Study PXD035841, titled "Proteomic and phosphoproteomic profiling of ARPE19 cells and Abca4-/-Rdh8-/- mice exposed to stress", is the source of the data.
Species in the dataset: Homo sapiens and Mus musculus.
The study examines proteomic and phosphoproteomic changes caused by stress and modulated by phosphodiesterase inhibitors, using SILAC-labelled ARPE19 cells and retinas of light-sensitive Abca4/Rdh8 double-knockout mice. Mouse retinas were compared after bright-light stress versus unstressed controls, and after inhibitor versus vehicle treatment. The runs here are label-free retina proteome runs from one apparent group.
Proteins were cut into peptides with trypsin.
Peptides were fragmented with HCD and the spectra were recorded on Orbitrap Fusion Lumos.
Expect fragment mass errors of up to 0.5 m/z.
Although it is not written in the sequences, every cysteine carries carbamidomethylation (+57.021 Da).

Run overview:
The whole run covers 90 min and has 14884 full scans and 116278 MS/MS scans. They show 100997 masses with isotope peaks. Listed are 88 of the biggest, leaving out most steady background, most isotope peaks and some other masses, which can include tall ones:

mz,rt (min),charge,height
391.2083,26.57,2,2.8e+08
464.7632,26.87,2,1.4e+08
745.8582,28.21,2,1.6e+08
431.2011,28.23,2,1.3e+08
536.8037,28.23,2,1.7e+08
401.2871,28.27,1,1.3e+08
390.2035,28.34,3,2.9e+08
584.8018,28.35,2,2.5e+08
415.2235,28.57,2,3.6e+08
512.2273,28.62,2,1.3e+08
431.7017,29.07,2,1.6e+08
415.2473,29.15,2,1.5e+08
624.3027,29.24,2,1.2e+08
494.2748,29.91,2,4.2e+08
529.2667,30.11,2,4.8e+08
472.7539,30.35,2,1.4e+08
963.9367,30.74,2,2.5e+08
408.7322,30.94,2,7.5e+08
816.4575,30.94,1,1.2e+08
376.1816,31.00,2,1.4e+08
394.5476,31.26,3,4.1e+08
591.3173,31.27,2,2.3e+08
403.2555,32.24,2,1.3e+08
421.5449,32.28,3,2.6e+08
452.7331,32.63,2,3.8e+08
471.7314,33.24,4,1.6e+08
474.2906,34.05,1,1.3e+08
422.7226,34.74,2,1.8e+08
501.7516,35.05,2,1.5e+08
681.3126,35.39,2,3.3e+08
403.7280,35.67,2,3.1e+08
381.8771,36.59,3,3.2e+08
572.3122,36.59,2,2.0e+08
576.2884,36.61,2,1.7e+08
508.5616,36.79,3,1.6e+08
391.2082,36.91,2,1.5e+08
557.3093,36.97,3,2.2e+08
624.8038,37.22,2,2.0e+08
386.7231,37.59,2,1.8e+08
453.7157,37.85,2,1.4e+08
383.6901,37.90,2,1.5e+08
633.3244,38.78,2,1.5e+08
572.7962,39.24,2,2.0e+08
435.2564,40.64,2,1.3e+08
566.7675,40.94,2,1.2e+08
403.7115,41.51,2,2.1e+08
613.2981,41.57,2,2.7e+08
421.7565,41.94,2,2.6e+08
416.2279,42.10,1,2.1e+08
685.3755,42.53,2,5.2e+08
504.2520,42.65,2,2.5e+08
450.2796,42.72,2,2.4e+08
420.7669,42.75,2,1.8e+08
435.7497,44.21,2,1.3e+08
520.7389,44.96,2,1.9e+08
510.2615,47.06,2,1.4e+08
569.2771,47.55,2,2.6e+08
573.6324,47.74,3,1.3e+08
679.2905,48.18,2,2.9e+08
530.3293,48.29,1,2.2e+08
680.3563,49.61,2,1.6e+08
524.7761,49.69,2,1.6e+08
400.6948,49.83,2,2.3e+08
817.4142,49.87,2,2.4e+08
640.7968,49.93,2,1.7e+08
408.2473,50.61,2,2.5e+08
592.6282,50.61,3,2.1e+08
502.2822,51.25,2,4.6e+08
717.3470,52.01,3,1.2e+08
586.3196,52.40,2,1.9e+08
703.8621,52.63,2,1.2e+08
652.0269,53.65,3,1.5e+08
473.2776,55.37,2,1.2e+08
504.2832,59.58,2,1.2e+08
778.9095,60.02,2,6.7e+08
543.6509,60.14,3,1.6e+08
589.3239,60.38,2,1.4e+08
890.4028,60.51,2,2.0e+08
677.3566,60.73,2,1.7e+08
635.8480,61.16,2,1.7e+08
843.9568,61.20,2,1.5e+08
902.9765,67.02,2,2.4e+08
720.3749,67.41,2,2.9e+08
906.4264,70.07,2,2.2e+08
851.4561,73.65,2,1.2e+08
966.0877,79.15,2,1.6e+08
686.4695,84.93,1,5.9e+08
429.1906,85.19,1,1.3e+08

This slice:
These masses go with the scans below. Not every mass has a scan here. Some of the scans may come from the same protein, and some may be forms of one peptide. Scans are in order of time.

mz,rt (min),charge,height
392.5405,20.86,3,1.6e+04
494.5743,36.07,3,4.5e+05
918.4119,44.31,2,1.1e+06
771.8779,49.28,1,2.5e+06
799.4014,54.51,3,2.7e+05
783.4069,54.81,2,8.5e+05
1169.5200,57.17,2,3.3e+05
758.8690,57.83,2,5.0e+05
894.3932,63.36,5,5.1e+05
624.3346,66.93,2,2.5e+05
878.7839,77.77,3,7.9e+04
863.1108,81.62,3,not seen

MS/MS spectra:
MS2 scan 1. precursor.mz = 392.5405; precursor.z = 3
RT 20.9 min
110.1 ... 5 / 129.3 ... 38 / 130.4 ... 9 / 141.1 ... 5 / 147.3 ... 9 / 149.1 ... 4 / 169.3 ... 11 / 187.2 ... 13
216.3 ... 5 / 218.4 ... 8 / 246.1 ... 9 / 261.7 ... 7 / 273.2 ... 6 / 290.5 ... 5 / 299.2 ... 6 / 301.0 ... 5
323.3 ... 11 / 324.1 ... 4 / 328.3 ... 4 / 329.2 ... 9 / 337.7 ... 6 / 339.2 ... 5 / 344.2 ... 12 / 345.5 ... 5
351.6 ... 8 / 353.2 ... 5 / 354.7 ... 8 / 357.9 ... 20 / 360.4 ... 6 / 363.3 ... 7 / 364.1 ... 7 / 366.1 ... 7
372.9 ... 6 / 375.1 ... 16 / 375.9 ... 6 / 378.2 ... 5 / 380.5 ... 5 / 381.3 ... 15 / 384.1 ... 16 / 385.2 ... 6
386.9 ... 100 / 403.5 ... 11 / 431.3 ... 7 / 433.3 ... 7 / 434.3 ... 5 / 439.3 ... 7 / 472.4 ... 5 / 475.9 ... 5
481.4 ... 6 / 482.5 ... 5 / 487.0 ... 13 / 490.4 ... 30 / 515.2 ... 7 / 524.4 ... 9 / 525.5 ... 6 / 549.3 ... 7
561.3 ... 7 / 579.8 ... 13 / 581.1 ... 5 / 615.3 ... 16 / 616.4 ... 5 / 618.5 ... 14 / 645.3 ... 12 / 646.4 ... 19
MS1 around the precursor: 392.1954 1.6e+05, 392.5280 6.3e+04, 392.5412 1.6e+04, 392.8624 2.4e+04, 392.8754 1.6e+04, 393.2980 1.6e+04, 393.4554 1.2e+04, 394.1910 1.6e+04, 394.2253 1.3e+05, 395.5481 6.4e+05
Peptide: KGPSSTGASGQAK (very high, 99%)
From: SAFB-like transcription modulator (Sltm, Q8CH25)
Peak annotations: 129.3: y1-H2O, 147.3: y1, 169.3: b2-NH3, 218.4: y2, 246.1: y5^2, 344.2: b8^2, 360.4: y8^2, 386.9: p-H2O^3, 403.5: y4, 472.4: y5-H2O, 487.0: y11-H2O^2, 490.4: y5, 524.4: y12^2, 618.5: y7

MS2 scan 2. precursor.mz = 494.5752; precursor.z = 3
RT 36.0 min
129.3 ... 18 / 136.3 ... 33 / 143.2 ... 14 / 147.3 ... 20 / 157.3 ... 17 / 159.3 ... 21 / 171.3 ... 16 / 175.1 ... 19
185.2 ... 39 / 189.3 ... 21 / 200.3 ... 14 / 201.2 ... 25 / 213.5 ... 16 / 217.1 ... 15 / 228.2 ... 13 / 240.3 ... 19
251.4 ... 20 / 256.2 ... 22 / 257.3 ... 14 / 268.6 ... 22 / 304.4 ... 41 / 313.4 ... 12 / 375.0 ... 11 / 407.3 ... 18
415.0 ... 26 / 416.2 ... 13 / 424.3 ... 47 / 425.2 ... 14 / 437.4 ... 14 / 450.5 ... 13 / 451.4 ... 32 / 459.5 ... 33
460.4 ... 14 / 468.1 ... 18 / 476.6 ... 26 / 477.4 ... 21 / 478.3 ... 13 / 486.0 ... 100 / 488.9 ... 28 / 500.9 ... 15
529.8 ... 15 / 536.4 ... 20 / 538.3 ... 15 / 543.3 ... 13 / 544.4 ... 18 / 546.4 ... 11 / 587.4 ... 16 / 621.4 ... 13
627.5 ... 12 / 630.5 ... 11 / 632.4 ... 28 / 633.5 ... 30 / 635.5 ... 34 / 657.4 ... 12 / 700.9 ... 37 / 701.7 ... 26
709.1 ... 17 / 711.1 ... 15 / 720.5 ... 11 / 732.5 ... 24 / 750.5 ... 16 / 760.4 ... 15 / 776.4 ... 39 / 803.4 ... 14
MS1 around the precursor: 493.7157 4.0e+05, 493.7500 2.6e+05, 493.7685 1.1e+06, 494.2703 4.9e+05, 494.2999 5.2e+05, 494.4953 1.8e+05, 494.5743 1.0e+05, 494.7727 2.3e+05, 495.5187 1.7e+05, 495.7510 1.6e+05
Peptide: VEIHGVPEDCAQK (high, 95%)
From: 1-phosphatidylinositol 4,5-bisphosphate phosphodiesterase delta-3 (Plcd3, Q8K2J0)
Peak annotations: 147.3: y1, 201.2: a2, 240.3: b4^2, 424.3: y7^2, 536.4: b5, 621.4: y5, 627.5: y11^2, 635.5: b6, 732.5: b7, 750.5: y6

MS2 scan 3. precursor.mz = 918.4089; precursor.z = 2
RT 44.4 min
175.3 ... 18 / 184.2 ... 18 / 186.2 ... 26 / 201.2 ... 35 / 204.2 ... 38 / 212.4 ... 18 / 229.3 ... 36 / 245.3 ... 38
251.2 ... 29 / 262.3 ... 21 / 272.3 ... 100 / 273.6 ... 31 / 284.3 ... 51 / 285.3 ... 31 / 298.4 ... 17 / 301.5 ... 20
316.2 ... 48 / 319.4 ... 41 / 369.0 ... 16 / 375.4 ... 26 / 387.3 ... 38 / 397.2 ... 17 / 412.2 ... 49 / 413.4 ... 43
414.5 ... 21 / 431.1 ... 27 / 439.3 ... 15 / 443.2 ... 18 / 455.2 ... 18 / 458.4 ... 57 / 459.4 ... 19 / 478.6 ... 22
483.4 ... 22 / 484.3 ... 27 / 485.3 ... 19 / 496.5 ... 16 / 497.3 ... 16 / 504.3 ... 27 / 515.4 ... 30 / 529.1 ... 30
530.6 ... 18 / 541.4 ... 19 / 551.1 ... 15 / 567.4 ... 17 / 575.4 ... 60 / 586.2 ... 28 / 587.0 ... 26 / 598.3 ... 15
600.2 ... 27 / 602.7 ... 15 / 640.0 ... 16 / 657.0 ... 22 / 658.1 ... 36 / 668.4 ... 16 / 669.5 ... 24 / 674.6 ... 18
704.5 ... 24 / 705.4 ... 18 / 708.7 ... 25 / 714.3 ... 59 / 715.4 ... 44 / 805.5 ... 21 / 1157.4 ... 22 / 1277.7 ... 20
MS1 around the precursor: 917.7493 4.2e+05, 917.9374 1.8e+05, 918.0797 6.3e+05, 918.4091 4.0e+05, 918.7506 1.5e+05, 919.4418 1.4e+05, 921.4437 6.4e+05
Peptide: NNSDQDEVETEAELSR (high, 90%)
From: Nucleoredoxin-like protein 1 (Nxnl1, Q8VC33)
Peak annotations: 175.3: y1, 201.2: a2, 229.3: b2, 262.3: y2, 316.2: b3, 375.4: y3, 431.1: b4, 504.3: y4, 541.4: b5-H2O, 575.4: y5, 704.5: y6, 805.5: y7, 1277.7: y11

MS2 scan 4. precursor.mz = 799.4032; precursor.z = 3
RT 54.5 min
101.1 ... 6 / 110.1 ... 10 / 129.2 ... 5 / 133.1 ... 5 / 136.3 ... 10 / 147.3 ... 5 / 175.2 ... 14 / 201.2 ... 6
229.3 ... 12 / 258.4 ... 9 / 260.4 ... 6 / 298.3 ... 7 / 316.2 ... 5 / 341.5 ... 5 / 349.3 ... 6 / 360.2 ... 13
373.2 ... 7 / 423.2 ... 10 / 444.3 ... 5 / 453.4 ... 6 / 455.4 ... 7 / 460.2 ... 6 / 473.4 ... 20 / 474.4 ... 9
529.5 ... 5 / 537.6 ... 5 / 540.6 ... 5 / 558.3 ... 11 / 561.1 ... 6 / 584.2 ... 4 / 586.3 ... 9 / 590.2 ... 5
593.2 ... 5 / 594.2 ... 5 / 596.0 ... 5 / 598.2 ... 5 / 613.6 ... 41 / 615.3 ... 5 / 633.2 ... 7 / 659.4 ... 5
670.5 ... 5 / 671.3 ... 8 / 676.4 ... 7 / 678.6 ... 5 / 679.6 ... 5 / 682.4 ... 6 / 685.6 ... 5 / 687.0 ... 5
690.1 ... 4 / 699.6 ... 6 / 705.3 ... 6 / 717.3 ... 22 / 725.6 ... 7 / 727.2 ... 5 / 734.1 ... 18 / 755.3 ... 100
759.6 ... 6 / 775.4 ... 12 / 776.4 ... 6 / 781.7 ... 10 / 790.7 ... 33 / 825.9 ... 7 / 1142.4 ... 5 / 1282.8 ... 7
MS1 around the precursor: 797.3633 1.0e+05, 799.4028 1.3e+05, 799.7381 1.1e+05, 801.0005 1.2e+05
Peptide: LDEDLCAAPAN(+0.98)GGSVSRPPVTLR (high, 90%)
From: Poly(rC)-binding protein 4 (Pcbp4, P57724)
Peak annotations: 175.2: y1, 201.2: a2, 229.3: b2, 473.4: b4, 558.3: a5, 586.3: b5 or b11^2, 613.6: y12^2, 682.4: y6, 687.0: b14^2, 755.3: y15^2, 781.7: y16-H2O^2, 790.7: y16^2, 1142.4: y22^2

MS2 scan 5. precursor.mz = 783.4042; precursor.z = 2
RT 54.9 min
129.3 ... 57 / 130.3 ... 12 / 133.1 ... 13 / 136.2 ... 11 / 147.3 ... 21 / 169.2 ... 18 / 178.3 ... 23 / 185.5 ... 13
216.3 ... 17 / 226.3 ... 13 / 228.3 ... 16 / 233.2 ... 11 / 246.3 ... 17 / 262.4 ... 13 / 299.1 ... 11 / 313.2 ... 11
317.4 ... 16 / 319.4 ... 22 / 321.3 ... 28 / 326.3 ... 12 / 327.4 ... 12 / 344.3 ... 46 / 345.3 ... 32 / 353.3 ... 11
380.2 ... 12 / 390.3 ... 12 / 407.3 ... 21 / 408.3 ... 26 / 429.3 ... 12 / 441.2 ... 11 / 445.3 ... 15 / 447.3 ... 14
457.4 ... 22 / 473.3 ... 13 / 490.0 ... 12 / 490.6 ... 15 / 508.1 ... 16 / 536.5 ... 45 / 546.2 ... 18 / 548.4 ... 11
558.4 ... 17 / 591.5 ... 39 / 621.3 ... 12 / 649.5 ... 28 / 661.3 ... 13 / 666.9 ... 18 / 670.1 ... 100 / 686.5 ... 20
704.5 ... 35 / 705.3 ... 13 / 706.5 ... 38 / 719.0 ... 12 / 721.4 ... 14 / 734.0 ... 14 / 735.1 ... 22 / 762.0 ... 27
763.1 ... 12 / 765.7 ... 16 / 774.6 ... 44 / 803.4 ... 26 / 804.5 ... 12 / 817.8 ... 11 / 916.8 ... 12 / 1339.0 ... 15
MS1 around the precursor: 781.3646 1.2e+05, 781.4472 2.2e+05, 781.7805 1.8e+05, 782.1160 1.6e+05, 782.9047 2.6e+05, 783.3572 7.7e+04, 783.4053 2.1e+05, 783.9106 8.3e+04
Peptide: KGPSSTGASGQAKSSSK via the M+1 peak (very high, 99%)
From: SAFB-like transcription modulator (Sltm, Q8CH25)
Peak annotations: 129.3: y1-H2O, 147.3: y1, 169.2: b2-NH3, 216.3: y2-H2O, 321.3: y3, 353.3: b4-NH3, 390.3: y4-H2O, 408.3: y4, 429.3: a5, 457.4: b5, 536.5: y5, 558.4: b6, 686.5: b8, 719.0: y16^2

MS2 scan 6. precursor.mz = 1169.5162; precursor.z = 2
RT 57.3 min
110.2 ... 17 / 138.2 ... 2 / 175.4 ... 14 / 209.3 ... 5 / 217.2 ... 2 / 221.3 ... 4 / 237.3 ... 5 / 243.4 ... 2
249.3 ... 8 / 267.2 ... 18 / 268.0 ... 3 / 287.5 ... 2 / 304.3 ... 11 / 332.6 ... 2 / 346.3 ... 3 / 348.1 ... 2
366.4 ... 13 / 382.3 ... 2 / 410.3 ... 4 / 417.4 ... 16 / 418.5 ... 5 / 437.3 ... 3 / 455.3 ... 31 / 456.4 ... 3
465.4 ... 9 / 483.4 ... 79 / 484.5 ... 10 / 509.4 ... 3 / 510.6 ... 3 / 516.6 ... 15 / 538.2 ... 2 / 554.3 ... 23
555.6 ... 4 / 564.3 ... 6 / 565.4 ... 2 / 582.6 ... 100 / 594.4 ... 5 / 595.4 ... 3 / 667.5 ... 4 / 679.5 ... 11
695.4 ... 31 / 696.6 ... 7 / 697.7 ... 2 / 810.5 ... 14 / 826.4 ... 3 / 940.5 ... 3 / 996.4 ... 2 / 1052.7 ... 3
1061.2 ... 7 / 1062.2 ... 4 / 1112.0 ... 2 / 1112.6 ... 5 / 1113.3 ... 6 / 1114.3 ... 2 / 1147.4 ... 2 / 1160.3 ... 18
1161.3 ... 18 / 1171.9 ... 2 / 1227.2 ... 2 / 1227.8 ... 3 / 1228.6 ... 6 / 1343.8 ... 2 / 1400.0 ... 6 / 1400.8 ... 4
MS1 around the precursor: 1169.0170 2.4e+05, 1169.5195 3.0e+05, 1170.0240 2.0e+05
Peptide: TDEHVIDQGDDGDNFYVIER via the M+1 peak (moderate, 80%) or none of these (very low, 20%)
From: cAMP-dependent protein kinase type II-alpha regulatory subunit (Prkar2a, P12367), if the peptide is right
Peak annotations: 110.2: Imm-H, 175.4: y1, 217.2: b2, 304.3: y2, 346.3: b3, 417.4: y3, 418.5: y3+i, 455.3: a4, 465.4: b4-H2O, 483.4: b4, 484.5: b4+i, 516.6: y4, 554.3: a5, 564.3: b5-H2O, 565.4: b5-H2O+i, 582.6: b5, 667.5: a6, 679.5: y5, 695.4: b6, 696.6: b6+i, 810.5: b7, 826.4: y6, 940.5: y7, 1061.2: y18^2, 1112.6: y9, 1160.3: p-H2O^2, 1227.8: y10, 1400.0: y12, 1400.8: y12+i

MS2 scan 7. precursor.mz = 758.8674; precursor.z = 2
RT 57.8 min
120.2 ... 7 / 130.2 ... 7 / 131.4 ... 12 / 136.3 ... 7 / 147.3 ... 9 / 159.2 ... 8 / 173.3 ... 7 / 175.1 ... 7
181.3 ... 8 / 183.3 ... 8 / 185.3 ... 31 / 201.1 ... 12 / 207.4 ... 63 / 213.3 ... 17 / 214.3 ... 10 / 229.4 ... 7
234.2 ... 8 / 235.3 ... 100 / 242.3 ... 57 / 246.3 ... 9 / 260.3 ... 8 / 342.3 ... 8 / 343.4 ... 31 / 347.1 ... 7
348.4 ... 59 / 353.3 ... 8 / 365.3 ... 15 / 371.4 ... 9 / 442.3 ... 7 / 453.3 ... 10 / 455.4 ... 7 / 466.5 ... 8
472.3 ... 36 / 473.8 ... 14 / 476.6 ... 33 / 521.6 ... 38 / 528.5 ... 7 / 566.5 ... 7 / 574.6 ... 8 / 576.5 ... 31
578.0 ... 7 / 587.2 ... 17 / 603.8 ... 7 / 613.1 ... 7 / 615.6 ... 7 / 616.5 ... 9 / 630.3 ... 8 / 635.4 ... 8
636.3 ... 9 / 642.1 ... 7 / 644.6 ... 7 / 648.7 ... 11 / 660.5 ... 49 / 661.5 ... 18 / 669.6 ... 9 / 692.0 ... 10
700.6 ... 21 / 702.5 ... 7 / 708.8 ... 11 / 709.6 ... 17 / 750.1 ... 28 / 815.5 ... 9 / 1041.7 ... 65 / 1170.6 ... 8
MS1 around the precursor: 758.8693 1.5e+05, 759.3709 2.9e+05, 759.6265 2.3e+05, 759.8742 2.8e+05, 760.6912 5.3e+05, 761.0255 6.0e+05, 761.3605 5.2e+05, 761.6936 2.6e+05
Peptide: SFLQPEDLDEPAR (very high, 99%)
From: Nucleoredoxin-like protein 1 (Nxnl1, Q8VC33)
Peak annotations: 120.2: Imm-F, 207.4: a2, 229.4: y2-NH3, 235.3: b2, 246.3: y2, 343.4: y3, 348.4: b3, 455.4: y4-NH3, 472.3: y4, 476.6: b4, 521.6: y9^2, 576.5: y10-H2O^2, 642.1: y11^2, 700.6: y6, 702.5: b6, 750.1: p-H2O^2, 815.5: y7, 1041.7: y9

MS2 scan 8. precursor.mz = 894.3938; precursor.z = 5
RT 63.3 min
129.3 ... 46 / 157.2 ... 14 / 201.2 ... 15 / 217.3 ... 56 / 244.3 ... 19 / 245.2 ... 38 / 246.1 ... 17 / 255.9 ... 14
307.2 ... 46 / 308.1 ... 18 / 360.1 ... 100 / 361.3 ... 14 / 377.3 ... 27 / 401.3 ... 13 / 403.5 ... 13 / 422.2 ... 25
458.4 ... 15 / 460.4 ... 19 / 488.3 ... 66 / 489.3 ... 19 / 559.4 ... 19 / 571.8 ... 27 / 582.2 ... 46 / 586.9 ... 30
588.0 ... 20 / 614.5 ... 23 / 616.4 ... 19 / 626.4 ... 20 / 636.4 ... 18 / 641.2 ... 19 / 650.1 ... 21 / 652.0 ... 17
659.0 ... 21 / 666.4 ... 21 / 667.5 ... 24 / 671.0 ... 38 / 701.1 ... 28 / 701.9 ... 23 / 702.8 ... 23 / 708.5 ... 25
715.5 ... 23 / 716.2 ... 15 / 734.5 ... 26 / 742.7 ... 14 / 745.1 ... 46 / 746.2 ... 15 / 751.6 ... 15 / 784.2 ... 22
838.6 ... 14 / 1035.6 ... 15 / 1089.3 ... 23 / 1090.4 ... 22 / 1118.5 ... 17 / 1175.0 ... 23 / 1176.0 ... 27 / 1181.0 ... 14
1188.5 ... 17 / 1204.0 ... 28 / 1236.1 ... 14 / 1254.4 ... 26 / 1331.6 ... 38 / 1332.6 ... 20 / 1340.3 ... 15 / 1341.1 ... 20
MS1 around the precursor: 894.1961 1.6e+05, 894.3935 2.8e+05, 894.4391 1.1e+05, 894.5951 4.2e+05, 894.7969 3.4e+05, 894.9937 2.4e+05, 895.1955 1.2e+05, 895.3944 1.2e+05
Peptide: GVSLSNHHFYEESKPFTCLDGTATIPFDQVNDDYCDCK via the M+1 peak (moderate, 80%) or none of these (very low, 20%)
From: Glucosidase 2 subunit beta (Prkcsh, O08795), if the peptide is right
Peak annotations: 129.3: a2 or y1-H2O, 157.2: b2, 244.3: b3, 307.2: y2, 422.2: y3, 488.3: y7^2, 571.8: b10^2, 582.2: y4, 636.4: b11^2, 659.0: y10^2, 701.1: b12^2, 745.1: y5, 746.2: y5+i, 838.6: y13^2, 1089.3: y8, 1175.0: b20^2, 1188.5: y9, 1204.0: b21^2, 1254.4: b22^2 or y21^2, 1340.3: b24^2

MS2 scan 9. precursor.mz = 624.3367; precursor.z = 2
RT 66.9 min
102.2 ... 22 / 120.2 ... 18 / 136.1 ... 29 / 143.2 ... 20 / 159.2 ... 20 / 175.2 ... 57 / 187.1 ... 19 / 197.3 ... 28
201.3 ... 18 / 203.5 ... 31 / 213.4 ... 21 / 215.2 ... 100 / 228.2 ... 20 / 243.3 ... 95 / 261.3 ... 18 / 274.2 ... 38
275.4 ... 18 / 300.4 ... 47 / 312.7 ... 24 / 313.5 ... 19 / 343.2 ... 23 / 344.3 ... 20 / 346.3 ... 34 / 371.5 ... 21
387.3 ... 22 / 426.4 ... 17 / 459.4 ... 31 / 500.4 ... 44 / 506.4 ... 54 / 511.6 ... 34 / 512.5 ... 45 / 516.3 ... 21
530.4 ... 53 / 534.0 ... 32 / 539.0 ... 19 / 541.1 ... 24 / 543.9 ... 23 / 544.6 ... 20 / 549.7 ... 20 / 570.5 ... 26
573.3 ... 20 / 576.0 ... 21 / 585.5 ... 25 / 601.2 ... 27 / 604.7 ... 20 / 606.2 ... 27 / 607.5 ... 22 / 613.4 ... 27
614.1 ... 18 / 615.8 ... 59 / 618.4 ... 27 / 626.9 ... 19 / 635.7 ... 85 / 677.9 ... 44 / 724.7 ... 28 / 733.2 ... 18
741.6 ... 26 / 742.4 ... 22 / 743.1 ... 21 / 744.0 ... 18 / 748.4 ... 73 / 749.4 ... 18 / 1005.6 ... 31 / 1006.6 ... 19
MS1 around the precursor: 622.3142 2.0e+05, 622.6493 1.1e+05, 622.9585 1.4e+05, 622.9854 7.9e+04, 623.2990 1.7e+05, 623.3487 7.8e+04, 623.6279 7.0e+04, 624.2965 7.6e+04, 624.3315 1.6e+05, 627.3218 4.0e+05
Peptide: LEGAEIEAFLR (very high, 99%)
From: 1-phosphatidylinositol 4,5-bisphosphate phosphodiesterase delta-3 (Plcd3, Q8K2J0)
Peak annotations: 120.2: Imm-F, 175.2: y1, 215.2: a2, 243.3: b2, 300.4: b3, 343.2: a4, 500.4: b5, 506.4: y4, 613.4: b6, 615.8: p-H2O^2, 618.4: y5-NH3, 748.4: y6, 749.4: y6+i, 1005.6: y9, 1006.6: y9+i

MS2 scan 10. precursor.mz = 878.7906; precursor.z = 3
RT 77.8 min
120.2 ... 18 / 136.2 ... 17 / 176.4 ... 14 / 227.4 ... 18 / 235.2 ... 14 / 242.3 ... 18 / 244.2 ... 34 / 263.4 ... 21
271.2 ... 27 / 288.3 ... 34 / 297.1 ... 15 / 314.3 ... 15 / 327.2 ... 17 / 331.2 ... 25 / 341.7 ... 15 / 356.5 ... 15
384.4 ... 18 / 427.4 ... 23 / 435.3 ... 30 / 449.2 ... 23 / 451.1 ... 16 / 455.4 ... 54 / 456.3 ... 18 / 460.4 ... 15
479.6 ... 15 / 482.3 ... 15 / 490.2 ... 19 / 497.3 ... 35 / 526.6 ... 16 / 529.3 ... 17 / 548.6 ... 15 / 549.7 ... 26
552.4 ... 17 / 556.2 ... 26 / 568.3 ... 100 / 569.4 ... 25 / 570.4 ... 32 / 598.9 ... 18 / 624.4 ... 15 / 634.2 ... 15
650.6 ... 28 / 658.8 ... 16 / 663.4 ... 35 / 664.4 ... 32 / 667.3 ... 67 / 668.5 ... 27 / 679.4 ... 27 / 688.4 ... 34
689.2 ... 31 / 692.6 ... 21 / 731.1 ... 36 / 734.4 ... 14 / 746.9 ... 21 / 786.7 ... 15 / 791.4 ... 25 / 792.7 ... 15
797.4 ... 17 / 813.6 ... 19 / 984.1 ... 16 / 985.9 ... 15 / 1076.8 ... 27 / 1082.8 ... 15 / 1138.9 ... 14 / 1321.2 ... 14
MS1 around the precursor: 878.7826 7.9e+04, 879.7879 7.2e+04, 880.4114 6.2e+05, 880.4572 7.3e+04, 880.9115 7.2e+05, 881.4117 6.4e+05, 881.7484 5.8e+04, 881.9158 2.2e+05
Peptide: AAQLALVYVSQDPTEEQQDLFLR (very high, 99%)
From: Nucleoredoxin-like protein 1 (Nxnl1, Q8VC33)
Peak annotations: 120.2: Imm-F, 136.2: Imm-Y, 271.2: b3 or y2-NH3, 288.3: y2, 384.4: b4, 435.3: y3, 455.4: b5, 456.3: b5+i, 460.4: y7^2, 548.6: y4, 568.3: b6, 569.4: b6+i, 663.4: y5, 667.3: b7, 668.5: b7+i, 688.4: y11^2, 791.4: y6

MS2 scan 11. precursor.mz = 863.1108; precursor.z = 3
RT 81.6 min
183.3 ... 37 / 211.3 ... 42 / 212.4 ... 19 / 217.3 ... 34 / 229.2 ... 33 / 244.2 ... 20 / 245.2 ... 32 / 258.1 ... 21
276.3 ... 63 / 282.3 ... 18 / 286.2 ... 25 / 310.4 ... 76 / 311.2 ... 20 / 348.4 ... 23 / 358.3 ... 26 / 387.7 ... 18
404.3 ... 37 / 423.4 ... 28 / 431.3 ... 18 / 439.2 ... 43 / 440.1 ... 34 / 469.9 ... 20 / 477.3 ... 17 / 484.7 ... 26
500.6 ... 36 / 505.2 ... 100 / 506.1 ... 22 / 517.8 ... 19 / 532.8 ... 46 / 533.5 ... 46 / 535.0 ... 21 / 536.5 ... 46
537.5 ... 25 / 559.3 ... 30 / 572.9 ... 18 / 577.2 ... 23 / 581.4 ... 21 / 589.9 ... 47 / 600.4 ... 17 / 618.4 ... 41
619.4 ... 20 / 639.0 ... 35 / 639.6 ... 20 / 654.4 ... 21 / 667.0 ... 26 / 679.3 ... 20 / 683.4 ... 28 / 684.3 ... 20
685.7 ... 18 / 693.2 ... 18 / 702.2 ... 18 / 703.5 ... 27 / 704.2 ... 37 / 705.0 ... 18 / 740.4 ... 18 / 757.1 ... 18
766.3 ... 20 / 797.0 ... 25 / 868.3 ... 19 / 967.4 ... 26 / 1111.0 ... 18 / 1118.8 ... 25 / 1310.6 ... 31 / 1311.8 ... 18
Peptide: DGHLLFGQVPLVEIDGM(+15.99)MLTQTR via the M+1 peak (high, 90%)
From: Glutathione S-transferase A4 (Gsta4, P24472)
Peak annotations: 276.3: y2, 282.3: a3, 404.3: y3, 423.4: b4, 477.3: y8^2, 484.7: b9^2, 505.2: y4, 506.1: y4+i, 532.8: b10^2, 535.0: y9^2, 536.5: b5, 600.4: y5-H2O, 618.4: y5, 619.4: y5+i, 639.0: b12^2, 683.4: b6, 703.5: b13^2, 740.4: b7, 868.3: b8, 967.4: b9, 1310.6: y11, 1311.8: y11+i

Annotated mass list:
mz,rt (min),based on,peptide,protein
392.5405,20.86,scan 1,KGPSSTGASGQAK,Sltm
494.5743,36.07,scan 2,VEIHGVPEDCAQK,Plcd3
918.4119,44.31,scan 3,NNSDQDEVETEAELSR,Nxnl1
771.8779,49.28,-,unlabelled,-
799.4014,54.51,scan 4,LDEDLCAAPAN(+0.98)GGSVSRPPVTLR,Pcbp4
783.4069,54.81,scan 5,KGPSSTGASGQAKSSSK via the M+1 peak,Sltm
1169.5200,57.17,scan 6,TDEHVIDQGDDGDNFYVIER via the M+1 peak (uncertain),"Prkar2a, if the peptide is right"
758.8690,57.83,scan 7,SFLQPEDLDEPAR,Nxnl1
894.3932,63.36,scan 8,GVSLSNHHFYEESKPFTCLDGTATIPFDQVNDDYCDCK via the M+1 peak (uncertain),"Prkcsh, if the peptide is right"
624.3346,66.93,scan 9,LEGAEIEAFLR,Plcd3
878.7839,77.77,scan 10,AAQLALVYVSQDPTEEQQDLFLR,Nxnl1
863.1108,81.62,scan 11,DGHLLFGQVPLVEIDGM(+15.99)MLTQTR via the M+1 peak,Gsta4

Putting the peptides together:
- Scans 1 and 5: 2 peptides of SAFB-like transcription modulator (Sltm, Q8CH25). These scans cover residues 340-356 of its 1031 residues.
- Scans 2 and 9: 2 peptides of 1-phosphatidylinositol 4,5-bisphosphate phosphodiesterase delta-3 (Plcd3, Q8K2J0). These scans cover residues 234-244 and 686-698 of its 785 residues.
- Scans 3, 7 and 10: 3 peptides of Nucleoredoxin-like protein 1 (Nxnl1, Q8VC33). These scans cover residues 13-28, 70-92 and 162-174 of its 217 residues.